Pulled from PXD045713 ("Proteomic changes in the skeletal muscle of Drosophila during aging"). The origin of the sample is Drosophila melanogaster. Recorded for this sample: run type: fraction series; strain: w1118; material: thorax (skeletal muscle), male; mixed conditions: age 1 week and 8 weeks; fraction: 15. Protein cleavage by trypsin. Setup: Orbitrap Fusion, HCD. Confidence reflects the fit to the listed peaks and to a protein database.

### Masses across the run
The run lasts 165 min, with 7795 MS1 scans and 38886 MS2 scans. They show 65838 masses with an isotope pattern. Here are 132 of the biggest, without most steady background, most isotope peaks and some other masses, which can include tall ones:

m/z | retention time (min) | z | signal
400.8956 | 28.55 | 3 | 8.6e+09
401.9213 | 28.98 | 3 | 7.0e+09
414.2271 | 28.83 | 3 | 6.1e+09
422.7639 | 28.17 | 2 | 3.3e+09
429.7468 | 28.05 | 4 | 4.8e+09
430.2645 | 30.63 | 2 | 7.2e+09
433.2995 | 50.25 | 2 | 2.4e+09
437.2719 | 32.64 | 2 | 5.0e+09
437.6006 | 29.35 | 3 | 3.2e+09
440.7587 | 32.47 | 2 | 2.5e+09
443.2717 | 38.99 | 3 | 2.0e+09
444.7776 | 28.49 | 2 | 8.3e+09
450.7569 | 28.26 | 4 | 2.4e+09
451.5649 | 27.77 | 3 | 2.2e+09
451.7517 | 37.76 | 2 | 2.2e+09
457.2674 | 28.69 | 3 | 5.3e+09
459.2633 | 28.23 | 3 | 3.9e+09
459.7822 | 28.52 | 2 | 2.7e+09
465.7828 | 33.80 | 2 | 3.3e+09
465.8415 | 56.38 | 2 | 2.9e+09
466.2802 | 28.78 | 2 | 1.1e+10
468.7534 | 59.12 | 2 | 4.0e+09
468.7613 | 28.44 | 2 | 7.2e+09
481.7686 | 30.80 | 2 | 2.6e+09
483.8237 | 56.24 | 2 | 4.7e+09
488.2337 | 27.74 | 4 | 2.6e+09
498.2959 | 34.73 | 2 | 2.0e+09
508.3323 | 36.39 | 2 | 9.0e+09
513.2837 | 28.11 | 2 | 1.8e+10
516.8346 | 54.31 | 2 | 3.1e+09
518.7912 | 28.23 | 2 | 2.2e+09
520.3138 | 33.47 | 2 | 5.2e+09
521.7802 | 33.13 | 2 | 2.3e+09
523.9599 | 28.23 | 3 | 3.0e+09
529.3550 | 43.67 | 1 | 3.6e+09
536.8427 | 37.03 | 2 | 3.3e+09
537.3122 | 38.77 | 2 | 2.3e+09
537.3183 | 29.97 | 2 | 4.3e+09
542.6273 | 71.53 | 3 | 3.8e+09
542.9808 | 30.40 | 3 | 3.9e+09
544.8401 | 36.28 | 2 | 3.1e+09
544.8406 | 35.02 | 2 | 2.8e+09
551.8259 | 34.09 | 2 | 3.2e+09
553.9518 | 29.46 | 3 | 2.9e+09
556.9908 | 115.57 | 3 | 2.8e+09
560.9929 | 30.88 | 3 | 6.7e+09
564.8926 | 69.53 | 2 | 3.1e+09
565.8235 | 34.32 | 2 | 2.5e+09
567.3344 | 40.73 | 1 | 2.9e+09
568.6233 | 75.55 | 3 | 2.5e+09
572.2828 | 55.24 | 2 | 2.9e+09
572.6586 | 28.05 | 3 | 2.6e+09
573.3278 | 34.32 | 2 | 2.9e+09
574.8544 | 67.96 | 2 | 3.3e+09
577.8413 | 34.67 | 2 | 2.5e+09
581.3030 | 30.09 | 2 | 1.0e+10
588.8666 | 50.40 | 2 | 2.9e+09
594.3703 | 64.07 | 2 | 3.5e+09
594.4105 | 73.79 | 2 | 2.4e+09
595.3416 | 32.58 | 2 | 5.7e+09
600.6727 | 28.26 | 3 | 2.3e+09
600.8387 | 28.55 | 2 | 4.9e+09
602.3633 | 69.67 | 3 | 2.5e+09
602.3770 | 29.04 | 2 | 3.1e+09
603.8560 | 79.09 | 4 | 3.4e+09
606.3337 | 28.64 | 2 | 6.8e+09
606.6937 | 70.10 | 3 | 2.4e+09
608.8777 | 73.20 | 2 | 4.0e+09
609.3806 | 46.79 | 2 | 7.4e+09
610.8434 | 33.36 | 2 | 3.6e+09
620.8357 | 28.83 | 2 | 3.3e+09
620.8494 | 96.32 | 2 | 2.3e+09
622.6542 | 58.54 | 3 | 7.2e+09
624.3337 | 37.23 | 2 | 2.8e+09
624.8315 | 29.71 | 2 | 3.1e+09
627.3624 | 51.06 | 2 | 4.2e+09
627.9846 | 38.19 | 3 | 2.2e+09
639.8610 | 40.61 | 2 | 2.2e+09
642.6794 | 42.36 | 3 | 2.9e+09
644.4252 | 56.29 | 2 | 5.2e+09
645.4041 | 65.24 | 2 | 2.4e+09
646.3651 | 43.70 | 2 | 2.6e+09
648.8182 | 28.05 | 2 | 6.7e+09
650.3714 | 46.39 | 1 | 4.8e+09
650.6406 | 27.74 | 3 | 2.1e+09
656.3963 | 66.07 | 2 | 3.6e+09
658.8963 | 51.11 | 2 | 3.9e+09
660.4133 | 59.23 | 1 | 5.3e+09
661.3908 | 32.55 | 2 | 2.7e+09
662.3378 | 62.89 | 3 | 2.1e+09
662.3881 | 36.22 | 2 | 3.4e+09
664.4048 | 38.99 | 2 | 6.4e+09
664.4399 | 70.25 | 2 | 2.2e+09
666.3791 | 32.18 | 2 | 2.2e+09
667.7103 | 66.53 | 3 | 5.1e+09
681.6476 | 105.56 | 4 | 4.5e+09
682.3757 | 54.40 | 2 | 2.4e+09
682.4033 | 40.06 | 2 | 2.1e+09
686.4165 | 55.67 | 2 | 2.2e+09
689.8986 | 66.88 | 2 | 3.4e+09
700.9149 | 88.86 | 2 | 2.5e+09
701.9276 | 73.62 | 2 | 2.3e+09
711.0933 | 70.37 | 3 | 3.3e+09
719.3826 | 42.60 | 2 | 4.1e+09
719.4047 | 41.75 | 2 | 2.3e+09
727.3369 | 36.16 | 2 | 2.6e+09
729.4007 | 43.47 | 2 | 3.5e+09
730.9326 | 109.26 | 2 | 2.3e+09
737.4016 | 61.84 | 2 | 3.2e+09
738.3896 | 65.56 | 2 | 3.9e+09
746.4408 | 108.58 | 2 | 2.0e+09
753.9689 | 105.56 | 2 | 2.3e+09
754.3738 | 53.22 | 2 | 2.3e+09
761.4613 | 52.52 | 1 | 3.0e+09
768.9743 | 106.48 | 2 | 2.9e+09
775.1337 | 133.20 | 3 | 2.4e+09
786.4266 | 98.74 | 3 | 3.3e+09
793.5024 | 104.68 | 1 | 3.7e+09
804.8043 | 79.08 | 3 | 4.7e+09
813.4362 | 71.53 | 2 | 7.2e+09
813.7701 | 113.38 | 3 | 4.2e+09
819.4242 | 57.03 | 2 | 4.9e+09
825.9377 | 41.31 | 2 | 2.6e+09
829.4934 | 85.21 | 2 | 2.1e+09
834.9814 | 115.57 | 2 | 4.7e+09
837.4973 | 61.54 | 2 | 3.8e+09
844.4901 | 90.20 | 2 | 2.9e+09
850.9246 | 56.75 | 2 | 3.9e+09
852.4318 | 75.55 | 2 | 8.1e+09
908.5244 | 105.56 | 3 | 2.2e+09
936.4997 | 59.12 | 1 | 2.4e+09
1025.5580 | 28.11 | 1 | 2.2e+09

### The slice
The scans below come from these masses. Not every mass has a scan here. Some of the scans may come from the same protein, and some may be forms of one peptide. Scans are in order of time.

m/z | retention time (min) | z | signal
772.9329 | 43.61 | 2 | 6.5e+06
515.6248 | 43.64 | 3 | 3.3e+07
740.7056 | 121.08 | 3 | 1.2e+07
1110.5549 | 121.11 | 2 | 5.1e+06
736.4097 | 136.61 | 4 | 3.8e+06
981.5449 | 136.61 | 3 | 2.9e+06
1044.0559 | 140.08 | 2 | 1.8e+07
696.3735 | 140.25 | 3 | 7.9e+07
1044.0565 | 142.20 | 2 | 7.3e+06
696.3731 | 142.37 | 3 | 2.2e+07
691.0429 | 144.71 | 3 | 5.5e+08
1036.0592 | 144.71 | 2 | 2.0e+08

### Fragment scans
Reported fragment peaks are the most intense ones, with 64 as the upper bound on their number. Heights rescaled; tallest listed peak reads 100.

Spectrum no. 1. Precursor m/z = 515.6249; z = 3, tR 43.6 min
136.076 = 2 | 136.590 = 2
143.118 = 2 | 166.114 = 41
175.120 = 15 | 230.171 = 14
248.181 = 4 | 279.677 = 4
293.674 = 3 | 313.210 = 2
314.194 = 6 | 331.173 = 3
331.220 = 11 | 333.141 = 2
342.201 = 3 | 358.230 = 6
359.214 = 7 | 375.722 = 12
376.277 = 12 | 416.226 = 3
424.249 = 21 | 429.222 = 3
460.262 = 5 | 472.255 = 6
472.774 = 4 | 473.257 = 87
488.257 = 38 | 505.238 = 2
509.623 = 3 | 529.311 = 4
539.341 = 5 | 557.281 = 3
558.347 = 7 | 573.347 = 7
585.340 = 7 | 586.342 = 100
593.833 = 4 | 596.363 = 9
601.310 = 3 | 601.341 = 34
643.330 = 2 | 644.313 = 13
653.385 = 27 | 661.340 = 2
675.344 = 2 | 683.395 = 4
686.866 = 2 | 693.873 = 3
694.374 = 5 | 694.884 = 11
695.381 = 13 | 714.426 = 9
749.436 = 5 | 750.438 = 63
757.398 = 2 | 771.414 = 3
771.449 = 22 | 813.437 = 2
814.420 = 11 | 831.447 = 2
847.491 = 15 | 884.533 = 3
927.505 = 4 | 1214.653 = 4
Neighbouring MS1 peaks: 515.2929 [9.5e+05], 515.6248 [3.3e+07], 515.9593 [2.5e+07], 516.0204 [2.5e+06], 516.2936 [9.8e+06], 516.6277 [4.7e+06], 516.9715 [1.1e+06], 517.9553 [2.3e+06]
Fragment annotation:
ion	m/z
y1 +R	175.120
y2 +R	331.220
y2^2+	166.114
y5 +SQD	661.340
y5^2+	331.173
y7 +GL	831.447
y7^2+	416.226
y8^2+ +L	472.774
y9^2+ +I	529.311
y10^2+ +E	593.833
b1 +[TMT6plex]-E	359.214
b2 +E	488.257
b3 +I	601.341
b4 +L	714.426
b5 +G	771.449
b6 +L	884.533
b9 +SQD	1214.653
y2-18	313.210
y2-17	314.194
y3-17	429.222
y4-17	557.281
y5-18	643.330
y5-17	644.313
y6-17	757.398
y7-18	813.437
y7-17	814.420
y8-17	927.505
a2	460.262
a3	573.347
p-18^3+	509.623
intact tag	230.171
Hits:
1. [TMT6plex]-EEILGLSQDRR, high, 99%

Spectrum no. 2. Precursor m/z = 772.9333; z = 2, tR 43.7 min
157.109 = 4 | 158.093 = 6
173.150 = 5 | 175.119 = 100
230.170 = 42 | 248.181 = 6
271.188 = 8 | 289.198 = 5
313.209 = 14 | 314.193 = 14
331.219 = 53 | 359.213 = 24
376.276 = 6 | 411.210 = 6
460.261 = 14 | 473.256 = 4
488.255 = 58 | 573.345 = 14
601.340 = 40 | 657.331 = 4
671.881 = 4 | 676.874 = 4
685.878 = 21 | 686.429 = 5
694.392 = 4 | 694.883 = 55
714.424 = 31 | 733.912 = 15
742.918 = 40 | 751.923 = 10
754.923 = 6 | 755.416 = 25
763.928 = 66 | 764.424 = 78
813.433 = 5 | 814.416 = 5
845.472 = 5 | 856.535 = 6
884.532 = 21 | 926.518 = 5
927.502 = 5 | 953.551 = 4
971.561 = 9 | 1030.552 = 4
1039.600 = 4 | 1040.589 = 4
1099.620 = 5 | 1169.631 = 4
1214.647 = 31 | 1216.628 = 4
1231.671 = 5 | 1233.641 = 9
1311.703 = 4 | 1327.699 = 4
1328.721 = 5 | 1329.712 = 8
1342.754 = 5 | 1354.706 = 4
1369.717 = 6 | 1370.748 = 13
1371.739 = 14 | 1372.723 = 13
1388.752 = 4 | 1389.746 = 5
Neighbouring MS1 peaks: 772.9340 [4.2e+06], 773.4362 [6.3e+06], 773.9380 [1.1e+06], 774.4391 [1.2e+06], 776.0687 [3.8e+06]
The same neutral mass as scan 1, at another charge and at about the same time. Recurring here: scan 1's b1, b2, b3, b4, b6, b9, y1 and y2.
Fragment annotation:
ion	m/z
y1 +R	175.119
y2 +R	331.219
b1 +[TMT6plex]-E	359.213
b2 +E	488.255
b3 +I	601.340
b4 +L	714.424
b6 +GL	884.532
b7 +S	971.561
b8 +Q	1099.620
b9 +D	1214.647
b10 +R	1370.748
b10^2+	685.878
y1-18	157.109
y1-17	158.093
y2-18	313.209
y2-17	314.193
y7-18	813.433
y7-17	814.416
y8-18	926.518
y8-17	927.502
y9-18	1039.600
y9-17	1040.589
y10-17	1169.631
b7-18	953.551
b10-18^2+	676.874
a2	460.261
a3	573.345
a4	686.429
a6	856.535
a10	1342.754
p-18^2+	763.928
p-17^2+	764.424
intact tag	230.170
Hits:
1. [TMT6plex]-EEILGLSQDRR, high, 99%

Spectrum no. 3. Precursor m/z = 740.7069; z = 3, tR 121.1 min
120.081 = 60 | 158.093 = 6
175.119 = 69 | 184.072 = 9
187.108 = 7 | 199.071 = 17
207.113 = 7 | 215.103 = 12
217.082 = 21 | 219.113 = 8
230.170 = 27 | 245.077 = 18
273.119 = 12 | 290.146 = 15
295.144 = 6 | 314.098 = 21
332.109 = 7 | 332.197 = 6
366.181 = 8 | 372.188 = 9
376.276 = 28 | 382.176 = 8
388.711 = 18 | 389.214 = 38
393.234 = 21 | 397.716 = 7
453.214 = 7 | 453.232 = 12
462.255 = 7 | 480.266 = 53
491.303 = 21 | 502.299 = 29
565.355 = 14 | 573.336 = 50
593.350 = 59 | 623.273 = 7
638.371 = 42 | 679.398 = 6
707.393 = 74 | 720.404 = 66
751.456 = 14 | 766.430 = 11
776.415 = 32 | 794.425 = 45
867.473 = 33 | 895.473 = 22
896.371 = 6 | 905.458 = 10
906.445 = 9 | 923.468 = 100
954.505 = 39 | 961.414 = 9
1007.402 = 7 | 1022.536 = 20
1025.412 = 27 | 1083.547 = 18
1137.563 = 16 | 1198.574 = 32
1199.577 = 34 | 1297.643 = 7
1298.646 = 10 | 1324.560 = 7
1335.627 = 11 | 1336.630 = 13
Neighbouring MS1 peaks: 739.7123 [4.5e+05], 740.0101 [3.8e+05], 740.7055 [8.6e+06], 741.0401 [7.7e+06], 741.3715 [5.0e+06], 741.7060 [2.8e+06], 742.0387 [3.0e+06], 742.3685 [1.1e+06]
Fragment annotation:
ion	m/z
y1 +R	175.119
y2 +D	290.146
y3 +V	389.214
y4 +I	502.299
y5 +A	573.336
y6 +F	720.404
y7 +F	867.473
y8 +S	954.505
y9 +E	1083.547
y10 +D	1198.574
y11 +V	1297.643
b1 +[TMT6plex]-Y	393.234
b2 +S	480.266
b3 +I	593.350
b4 +N	707.393
b5 +S	794.425
b6 +E	923.468
b7 +V	1022.536
b8 +D	1137.563
y1-17	158.093
y2-17	273.119
y3-17	372.188
b2-18	462.255
b5-18	776.415
b6-18	905.458
b6-17	906.445
b10-18	1335.627
a3	565.355
a4	679.398
a5	766.430
a6	895.473
VD-28 internal	187.108
SE-18 internal	199.071
VD internal	215.103
SE internal	217.082
FA internal	219.113
DE internal	245.077
FF internal	295.144
DES-18 internal	314.098
DES internal	332.109
FAI internal	332.197
FFA internal	366.181
SFF internal	382.176
SFFA internal	453.214
imm. F	120.081
intact tag	230.170
y10 isotope	1199.577
y11 isotope	1298.646
b10-18 isotope	1336.630
Hits:
1. [TMT6plex]-YSINSEVDESFFAIVDR, high, 99%

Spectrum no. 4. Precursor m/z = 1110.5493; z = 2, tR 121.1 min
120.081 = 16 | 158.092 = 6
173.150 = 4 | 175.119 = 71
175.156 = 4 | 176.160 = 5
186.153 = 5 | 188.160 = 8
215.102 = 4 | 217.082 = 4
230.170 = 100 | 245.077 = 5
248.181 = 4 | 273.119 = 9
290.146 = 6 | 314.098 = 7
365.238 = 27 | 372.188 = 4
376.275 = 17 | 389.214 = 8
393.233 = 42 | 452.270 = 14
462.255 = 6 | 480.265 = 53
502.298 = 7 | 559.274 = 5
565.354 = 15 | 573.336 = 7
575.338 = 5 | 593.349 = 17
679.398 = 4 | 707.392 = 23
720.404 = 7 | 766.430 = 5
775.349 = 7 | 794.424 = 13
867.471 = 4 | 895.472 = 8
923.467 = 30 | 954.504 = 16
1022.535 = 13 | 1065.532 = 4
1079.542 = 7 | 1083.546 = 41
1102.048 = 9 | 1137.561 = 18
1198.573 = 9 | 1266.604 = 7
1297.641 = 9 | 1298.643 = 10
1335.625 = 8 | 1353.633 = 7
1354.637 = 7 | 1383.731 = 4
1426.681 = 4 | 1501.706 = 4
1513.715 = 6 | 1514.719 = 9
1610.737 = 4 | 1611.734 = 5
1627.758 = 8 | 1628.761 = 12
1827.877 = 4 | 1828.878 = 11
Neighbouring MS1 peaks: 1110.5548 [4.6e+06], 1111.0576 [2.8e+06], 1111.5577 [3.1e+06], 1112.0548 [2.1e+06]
Same neutral mass as scan 3, at another charge and at about the same time. Recurring here: that scan's y4, y5, y6, y7, y8, y9, y10 and y11.
Fragment annotation:
ion	m/z
y1 +R	175.119
y2 +D	290.146
y3 +V	389.214
y4 +I	502.298
y5 +A	573.336
y6 +F	720.404
y7 +F	867.471
y8 +S	954.504
y9 +E	1083.546
y10 +D	1198.573
y11 +V	1297.641
y12 +E	1426.681
y13 +S	1513.715
y14 +N	1627.758
y16 +SI	1827.877
b1 +[TMT6plex]-Y	393.233
b2 +S	480.265
b3 +I	593.349
b4 +N	707.392
b5 +S	794.424
b6 +E	923.467
b7 +V	1022.535
b8 +D	1137.561
b9 +E	1266.604
b10 +S	1353.633
y1-17	158.092
y2-17	273.119
y3-17	372.188
y9-18	1065.532
y14-17	1610.737
b2-18	462.255
b3-18	575.338
b10-18	1335.625
a1	365.238
a2	452.270
a3	565.354
a4	679.398
a5	766.430
a6	895.472
p-17^2+	1102.048
VD internal	215.102
SE internal	217.082
DE internal	245.077
imm. F	120.081
intact tag	230.170
y11 isotope	1298.643
b10 isotope	1354.637
y13 isotope	1514.719
y14-17 isotope	1611.734
y14 isotope	1628.761
Hits:
1. [TMT6plex]-YSINSEVDESFFAIVDR, fairly high, 90%

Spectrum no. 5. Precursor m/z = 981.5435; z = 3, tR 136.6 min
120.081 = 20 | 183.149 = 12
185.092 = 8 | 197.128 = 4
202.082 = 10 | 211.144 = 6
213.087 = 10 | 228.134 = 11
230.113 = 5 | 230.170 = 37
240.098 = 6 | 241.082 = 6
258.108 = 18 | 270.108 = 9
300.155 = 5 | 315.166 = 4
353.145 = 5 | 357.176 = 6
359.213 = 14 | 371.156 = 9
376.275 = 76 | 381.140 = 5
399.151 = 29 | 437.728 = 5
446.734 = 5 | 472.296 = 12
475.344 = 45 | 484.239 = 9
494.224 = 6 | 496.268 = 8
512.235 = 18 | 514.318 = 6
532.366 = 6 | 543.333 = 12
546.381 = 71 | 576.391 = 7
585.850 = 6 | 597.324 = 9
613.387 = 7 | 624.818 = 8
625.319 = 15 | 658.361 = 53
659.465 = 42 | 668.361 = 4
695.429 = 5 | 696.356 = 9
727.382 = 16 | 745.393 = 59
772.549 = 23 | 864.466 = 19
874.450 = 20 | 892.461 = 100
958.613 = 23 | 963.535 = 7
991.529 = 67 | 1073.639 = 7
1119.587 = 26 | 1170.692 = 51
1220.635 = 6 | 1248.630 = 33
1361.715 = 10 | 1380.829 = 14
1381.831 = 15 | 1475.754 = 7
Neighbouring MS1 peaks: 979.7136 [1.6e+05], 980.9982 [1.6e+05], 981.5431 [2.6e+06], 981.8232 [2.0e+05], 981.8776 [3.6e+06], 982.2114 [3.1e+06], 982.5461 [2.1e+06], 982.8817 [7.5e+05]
Fragment annotation:
ion	m/z
y1 +K[TMT6plex]	376.275
y2 +V	475.344
y3 +A	546.381
y4 +L	659.465
y5 +L	772.549
y7 +GE	958.613
y8 +D	1073.639
y9 +P	1170.692
y9^2+	585.850
y11 +PL	1380.829
b1 +[TMT6plex]-E	359.213
b2 +L	472.296
b3 +A	543.333
b4 +D	658.361
b5 +S	745.393
b6 +F	892.461
b7 +V	991.529
b8 +Q	1119.587
b9 +E	1248.630
b10 +I	1361.715
b11 +N	1475.754
b5-18	727.382
b6-18	874.450
a6	864.466
a7	963.535
a9	1220.635
PL-28 internal	183.149
SP internal	185.092
NS internal	202.082
PL internal	211.144
PD internal	213.087
VQ internal	228.134
QE-28 internal	230.113
QE-18 internal	240.098
QE internal	258.108
PDG internal	270.108
LAD internal	300.155
INS internal	315.166
VQE internal	357.176
PDGE internal	399.151
PDGEL internal	512.235
PDGELL internal	625.319
imm. F	120.081
intact tag	230.170
y11 isotope	1381.831
Hits:
1. [TMT6plex]-ELADSFVQEINSPLPDGELLAVK[TMT6plex], high, 99%
Likely interfering peptide: [TMT6plex]-AAAAVGQSGLM[Oxidation]SLYDAM[Oxidation]FAQYGVK[TMT6plex], 3+, precursor 980.50. Ions: b4 514.318, y3 532.366, b5 613.387, y4 695.429

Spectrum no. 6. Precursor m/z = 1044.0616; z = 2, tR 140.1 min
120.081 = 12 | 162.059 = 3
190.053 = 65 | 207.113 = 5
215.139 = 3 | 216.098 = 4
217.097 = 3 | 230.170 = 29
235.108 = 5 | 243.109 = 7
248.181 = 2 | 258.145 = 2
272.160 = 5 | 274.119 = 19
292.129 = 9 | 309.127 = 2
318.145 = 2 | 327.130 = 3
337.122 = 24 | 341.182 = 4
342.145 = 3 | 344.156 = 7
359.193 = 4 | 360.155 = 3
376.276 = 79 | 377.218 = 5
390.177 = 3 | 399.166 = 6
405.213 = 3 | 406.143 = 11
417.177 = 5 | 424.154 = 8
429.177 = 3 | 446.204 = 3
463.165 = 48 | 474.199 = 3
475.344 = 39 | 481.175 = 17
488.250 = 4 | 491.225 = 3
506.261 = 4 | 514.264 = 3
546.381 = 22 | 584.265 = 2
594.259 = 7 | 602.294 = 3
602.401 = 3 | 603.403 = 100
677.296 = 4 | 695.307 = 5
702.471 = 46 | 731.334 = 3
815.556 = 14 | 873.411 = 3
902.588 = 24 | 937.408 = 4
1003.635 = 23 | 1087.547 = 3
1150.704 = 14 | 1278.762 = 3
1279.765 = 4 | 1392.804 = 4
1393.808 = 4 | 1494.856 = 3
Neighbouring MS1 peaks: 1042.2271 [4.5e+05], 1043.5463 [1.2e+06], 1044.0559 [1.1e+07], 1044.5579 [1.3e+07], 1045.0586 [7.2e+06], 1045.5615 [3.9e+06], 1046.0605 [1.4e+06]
Fragment annotation:
ion	m/z
y1 +K[TMT6plex]	376.276
y2 +V	475.344
y3 +A	546.381
y4 +G	603.403
y5 +V	702.471
y6 +L	815.556
y7 +S	902.588
y8 +T	1003.635
y9 +F	1150.704
y10 +Q	1278.762
y11 +N	1392.804
b1 +[Acetyl]-M[Oxidation]	190.053
b2 +F	337.122
b3 +S	424.154
b4 +G	481.175
b5 +L	594.259
b6 +T	695.307
b8 +NQ	937.408
b3-64	360.155
b3-18	406.143
b4-64	417.177
b4-18	463.165
b6-18	677.296
b8-64	873.411
a1	162.059
a2	309.127
FS-28 internal	207.113
LT internal	215.139
TN internal	216.098
FS-18 internal	217.097
FS internal	235.108
NQ internal	243.109
SGL internal	258.145
GLT internal	272.160
FSG-18 internal	274.119
FSG internal	292.129
TNQ internal	344.156
SGLT internal	359.193
NQF internal	390.177
FSGL internal	405.213
TNQF internal	491.225
imm. F	120.081
intact tag	230.170
y10 isotope	1279.765
y11 isotope	1393.808
Hits:
1. [Acetyl]-M[Oxidation]FSGLTNQFTSLVGAVK[TMT6plex], high, 99%

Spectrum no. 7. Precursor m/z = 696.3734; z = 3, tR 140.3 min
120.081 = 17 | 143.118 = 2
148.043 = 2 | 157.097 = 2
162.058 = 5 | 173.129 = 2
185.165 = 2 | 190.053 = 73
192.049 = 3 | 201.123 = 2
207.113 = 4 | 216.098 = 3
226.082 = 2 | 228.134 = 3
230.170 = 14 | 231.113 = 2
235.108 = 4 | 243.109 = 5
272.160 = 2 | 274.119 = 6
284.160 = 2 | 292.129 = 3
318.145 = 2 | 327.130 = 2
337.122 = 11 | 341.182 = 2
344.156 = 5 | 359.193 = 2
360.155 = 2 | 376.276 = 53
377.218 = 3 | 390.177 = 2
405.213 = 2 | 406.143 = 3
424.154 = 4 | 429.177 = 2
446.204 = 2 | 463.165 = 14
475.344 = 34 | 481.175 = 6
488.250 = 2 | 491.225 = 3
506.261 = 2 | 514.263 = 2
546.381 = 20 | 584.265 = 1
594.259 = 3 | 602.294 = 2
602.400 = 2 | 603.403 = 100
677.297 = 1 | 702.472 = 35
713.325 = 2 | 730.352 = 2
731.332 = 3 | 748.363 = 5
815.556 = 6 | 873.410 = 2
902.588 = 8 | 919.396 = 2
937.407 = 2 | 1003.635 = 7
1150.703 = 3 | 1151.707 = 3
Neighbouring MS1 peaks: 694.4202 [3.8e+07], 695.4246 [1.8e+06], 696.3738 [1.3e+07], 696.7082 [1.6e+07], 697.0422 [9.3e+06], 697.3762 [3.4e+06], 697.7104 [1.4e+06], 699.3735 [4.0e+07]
The same neutral mass as scan 6, in a different charge state and at about the same time. Recurring here: scan 6's y2, y3, y4, y5, y6, y7, y8 and y9.
Fragment annotation:
ion	m/z
y1 +K[TMT6plex]	376.276
y2 +V	475.344
y3 +A	546.381
y4 +G	603.403
y5 +V	702.472
y6 +L	815.556
y7 +S	902.588
y8 +T	1003.635
y9 +F	1150.703
b1 +[Acetyl]-M[Oxidation]	190.053
b2 +F	337.122
b3 +S	424.154
b4 +G	481.175
b5 +L	594.259
b8 +TNQ	937.407
b3-64	360.155
b3-18	406.143
b4-18	463.165
b6-18	677.297
b8-64	873.410
b8-18	919.396
a1	162.058
VG internal	157.097
SL-28 internal	173.129
SL internal	201.123
FS-28 internal	207.113
TN internal	216.098
VGA internal	228.134
FS internal	235.108
NQ internal	243.109
GLT internal	272.160
FSG-18 internal	274.119
FSG internal	292.129
TNQ internal	344.156
SGLT internal	359.193
NQF internal	390.177
FSGL internal	405.213
TNQF internal	491.225
imm. F	120.081
intact tag	230.170
y9 isotope	1151.707
Hits:
1. [Acetyl]-M[Oxidation]FSGLTNQFTSLVGAVK[TMT6plex], high, 99%

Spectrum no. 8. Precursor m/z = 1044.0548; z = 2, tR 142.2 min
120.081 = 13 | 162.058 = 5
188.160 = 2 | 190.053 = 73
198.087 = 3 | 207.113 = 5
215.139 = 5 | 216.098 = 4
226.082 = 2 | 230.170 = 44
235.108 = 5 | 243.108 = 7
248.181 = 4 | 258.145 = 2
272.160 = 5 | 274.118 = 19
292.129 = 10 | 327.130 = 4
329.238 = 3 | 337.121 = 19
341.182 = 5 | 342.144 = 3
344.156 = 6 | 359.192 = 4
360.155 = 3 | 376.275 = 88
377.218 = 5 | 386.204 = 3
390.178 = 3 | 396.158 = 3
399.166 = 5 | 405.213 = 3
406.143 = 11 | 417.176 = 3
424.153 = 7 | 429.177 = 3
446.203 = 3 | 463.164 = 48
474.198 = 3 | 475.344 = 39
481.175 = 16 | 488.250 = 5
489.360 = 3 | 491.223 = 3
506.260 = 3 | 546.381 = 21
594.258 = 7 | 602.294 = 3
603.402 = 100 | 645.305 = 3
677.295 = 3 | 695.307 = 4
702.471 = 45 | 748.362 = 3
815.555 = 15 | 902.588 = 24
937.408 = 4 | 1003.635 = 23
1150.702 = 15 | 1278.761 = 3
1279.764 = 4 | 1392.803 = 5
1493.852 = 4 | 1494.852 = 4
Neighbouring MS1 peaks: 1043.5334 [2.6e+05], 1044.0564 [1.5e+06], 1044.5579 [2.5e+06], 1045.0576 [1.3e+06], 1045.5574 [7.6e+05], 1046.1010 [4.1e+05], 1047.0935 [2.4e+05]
Same neutral mass as scan 7, at another charge, but 2 min later. The peaks in common include scan 7's y2, y3, y4, y5, y6, y7, y8 and y9.
Fragment annotation:
ion	m/z
y1 +K[TMT6plex]	376.275
y2 +V	475.344
y3 +A	546.381
y4 +G	603.402
y5 +V	702.471
y6 +L	815.555
y7 +S	902.588
y8 +T	1003.635
y9 +F	1150.702
y10 +Q	1278.761
y11 +N	1392.803
y12 +T	1493.852
b1 +[Acetyl]-M[Oxidation]	190.053
b2 +F	337.121
b3 +S	424.153
b4 +G	481.175
b5 +L	594.258
b6 +T	695.307
b8 +NQ	937.408
b3-64	360.155
b3-18	406.143
b4-64	417.176
b4-18	463.164
b6-18	677.295
a1	162.058
a3	396.158
TN-18 internal	198.087
FS-28 internal	207.113
LT internal	215.139
TN internal	216.098
FS internal	235.108
NQ internal	243.108
SGL internal	258.145
GLT internal	272.160
FSG-18 internal	274.118
FSG internal	292.129
TNQ internal	344.156
SGLT internal	359.192
GLTN internal	386.204
NQF internal	390.178
FSGL internal	405.213
TNQF internal	491.223
imm. F	120.081
intact tag	230.170
y10 isotope	1279.764
y12 isotope	1494.852
Hits:
1. [Acetyl]-M[Oxidation]FSGLTNQFTSLVGAVK[TMT6plex], high, 99%

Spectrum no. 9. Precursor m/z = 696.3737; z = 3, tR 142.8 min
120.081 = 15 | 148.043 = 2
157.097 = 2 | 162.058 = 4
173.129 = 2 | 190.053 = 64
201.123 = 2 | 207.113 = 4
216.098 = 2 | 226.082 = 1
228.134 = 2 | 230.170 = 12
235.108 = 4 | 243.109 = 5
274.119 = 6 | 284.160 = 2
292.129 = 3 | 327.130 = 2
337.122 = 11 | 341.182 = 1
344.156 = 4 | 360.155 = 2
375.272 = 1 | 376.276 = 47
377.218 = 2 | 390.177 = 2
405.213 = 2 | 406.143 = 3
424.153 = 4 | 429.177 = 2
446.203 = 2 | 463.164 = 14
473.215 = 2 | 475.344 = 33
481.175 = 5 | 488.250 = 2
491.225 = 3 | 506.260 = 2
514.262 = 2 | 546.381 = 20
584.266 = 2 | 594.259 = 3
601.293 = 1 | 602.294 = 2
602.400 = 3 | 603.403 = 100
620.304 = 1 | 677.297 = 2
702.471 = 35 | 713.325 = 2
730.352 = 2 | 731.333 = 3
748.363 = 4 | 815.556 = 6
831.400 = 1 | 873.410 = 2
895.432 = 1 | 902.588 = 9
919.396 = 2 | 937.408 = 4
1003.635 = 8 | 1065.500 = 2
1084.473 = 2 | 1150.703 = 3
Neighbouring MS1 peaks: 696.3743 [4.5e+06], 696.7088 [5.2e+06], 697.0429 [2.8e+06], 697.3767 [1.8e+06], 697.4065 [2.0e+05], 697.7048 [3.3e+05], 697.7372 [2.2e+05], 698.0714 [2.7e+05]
Same precursor as scan 7, but 2 min later. Recurring here: that scan's y2, y3, y4, y5, y6, y7, y8 and y9.
Fragment annotation:
ion	m/z
y1 +K[TMT6plex]	376.276
y2 +V	475.344
y3 +A	546.381
y4 +G	603.403
y5 +V	702.471
y6 +L	815.556
y7 +S	902.588
y8 +T	1003.635
y9 +F	1150.703
b1 +[Acetyl]-M[Oxidation]	190.053
b2 +F	337.122
b3 +S	424.153
b4 +G	481.175
b5 +L	594.259
b8 +TNQ	937.408
b9 +F	1084.473
b3-64	360.155
b3-18	406.143
b4-18	463.164
b6-18	677.297
b8-64	873.410
b8-18	919.396
a1	162.058
VG internal	157.097
SL-28 internal	173.129
SL internal	201.123
FS-28 internal	207.113
TN internal	216.098
VGA internal	228.134
FS internal	235.108
NQ internal	243.109
FSG-18 internal	274.119
FSG internal	292.129
TNQ internal	344.156
NQF internal	390.177
FSGL internal	405.213
TNQF internal	491.225
imm. F	120.081
intact tag	230.170
Hits:
1. [Acetyl]-M[Oxidation]FSGLTNQFTSLVGAVK[TMT6plex], high, 99%

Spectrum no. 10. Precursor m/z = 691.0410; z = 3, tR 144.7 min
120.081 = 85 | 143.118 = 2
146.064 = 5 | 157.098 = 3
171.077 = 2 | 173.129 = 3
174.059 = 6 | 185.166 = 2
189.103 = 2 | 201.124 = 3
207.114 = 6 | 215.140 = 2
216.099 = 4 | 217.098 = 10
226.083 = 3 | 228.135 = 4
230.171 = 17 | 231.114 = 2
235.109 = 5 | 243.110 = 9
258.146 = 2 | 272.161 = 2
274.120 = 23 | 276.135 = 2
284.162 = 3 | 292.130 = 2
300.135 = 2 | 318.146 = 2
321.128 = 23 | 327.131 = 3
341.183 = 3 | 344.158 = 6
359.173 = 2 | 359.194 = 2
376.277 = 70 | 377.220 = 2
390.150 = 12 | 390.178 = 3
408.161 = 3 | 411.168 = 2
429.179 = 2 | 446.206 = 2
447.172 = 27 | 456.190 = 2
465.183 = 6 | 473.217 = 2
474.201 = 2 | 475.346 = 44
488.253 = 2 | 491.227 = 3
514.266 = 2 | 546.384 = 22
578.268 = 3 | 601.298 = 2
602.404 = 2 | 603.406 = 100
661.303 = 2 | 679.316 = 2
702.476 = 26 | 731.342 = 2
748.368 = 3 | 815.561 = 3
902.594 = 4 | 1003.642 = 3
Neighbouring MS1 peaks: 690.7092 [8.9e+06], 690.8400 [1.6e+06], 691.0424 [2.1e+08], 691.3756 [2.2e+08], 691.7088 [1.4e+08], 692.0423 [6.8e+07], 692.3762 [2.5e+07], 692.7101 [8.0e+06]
Relative to scan 8, this peptide measures about 15.99 Da lighter. Shared peaks include scan 8's y1, y2, y3, y4, y5, y6, y7 and y8. Moved by the same mass: scan 8's b1 to 174.059, b2 to 321.128, b3 to 408.161, b4 to 465.183, b5 to 578.268.
Fragment annotation:
ion	m/z
y1 +K[TMT6plex]	376.277
y2 +V	475.346
y3 +A	546.384
y4 +G	603.406
y5 +V	702.476
y6 +L	815.561
y7 +S	902.594
y8 +T	1003.642
b1 +[Acetyl]-M	174.059
b2 +F	321.128
b3 +S	408.161
b4 +G	465.183
b5 +L	578.268
b6 +T	679.316
b3-18	390.150
b4-18	447.172
b6-18	661.303
a1	146.064
VG internal	157.098
SL-28 internal	173.129
SL internal	201.124
FS-28 internal	207.114
LT internal	215.140
TN internal	216.099
FS-18 internal	217.098
VGA internal	228.135
FS internal	235.109
NQ internal	243.110
SGL internal	258.146
GLT internal	272.161
FSG-18 internal	274.120
QF internal	276.135
FSG internal	292.130
TNQ internal	344.158
SGLT internal	359.194
NQF internal	390.178
TNQF internal	491.227
imm. F	120.081
intact tag	230.171
Hits:
1. [Acetyl]-MFSGLTNQFTSLVGAVK[TMT6plex], high, 99%

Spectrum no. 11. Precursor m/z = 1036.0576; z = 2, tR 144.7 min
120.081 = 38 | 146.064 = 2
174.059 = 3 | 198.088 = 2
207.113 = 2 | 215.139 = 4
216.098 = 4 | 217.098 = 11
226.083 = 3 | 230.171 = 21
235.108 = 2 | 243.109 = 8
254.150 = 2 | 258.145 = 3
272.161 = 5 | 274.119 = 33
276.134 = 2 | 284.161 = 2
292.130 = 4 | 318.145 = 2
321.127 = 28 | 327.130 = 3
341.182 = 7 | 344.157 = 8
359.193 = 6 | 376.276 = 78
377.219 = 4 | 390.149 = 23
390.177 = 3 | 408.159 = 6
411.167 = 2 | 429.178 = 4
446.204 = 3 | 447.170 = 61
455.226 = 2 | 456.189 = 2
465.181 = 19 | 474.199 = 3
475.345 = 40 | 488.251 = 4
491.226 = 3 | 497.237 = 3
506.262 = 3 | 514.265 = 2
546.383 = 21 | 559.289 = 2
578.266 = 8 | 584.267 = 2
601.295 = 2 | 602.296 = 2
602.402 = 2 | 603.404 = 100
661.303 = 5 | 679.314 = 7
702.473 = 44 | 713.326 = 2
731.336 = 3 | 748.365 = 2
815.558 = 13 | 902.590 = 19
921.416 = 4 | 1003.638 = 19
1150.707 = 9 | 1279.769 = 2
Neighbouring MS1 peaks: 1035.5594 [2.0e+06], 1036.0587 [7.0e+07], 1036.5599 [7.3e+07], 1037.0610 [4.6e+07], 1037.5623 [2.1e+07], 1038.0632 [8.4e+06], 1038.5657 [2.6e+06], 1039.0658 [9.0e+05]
Same neutral mass as scan 10, at another charge and at about the same time. Shared peaks include that scan's y1, y2, y3, y4, y5, y6, y7 and y8.
Fragment annotation:
ion	m/z
y1 +K[TMT6plex]	376.276
y2 +V	475.345
y3 +A	546.383
y4 +G	603.404
y5 +V	702.473
y6 +L	815.558
y7 +S	902.590
y8 +T	1003.638
y9 +F	1150.707
b1 +[Acetyl]-M	174.059
b2 +F	321.127
b3 +S	408.159
b4 +G	465.181
b5 +L	578.266
b6 +T	679.314
b8 +NQ	921.416
b3-18	390.149
b4-18	447.170
b6-18	661.303
a1	146.064
TN-18 internal	198.088
FS-28 internal	207.113
LT internal	215.139
TN internal	216.098
FS-18 internal	217.098
FS internal	235.108
NQ internal	243.109
GLT-18 internal	254.150
SGL internal	258.145
GLT internal	272.161
FSG-18 internal	274.119
QF internal	276.134
FSG internal	292.130
TNQ internal	344.157
SGLT internal	359.193
NQF internal	390.177
TNQF internal	491.226
imm. F	120.081
intact tag	230.171
Hits:
1. [Acetyl]-MFSGLTNQFTSLVGAVK[TMT6plex], high, 99%

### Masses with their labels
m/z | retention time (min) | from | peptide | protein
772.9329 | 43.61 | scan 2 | [TMT6plex]-EEILGLSQDRR | Sap47
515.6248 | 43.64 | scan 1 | [TMT6plex]-EEILGLSQDRR | Sap47
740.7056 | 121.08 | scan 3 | [TMT6plex]-YSINSEVDESFFAIVDR | Gp210
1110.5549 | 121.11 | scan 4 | [TMT6plex]-YSINSEVDESFFAIVDR | Gp210
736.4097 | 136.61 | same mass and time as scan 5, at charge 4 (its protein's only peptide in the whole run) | [TMT6plex]-ELADSFVQEINSPLPDGELLAVK[TMT6plex] | Strip (rests on one peptide)
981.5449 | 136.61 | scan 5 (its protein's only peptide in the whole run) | [TMT6plex]-ELADSFVQEINSPLPDGELLAVK[TMT6plex] | Strip (rests on one peptide)
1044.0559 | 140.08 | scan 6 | [Acetyl]-M[Oxidation]FSGLTNQFTSLVGAVK[TMT6plex] | Sap47
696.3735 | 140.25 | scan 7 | [Acetyl]-M[Oxidation]FSGLTNQFTSLVGAVK[TMT6plex] | Sap47
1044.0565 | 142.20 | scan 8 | [Acetyl]-M[Oxidation]FSGLTNQFTSLVGAVK[TMT6plex] | Sap47
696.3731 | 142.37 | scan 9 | [Acetyl]-M[Oxidation]FSGLTNQFTSLVGAVK[TMT6plex] | Sap47
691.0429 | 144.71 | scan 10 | [Acetyl]-MFSGLTNQFTSLVGAVK[TMT6plex] | Sap47
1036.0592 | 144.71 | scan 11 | [Acetyl]-MFSGLTNQFTSLVGAVK[TMT6plex] | Sap47

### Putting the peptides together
- Scans 1, 2, 6, 7, 8, 9, 10 and 11: 2 peptides of Synapse-associated protein of 47 kDa (Sap47, Q960T2). These scans cover residues 1-17 and 275-285 of its 551 residues.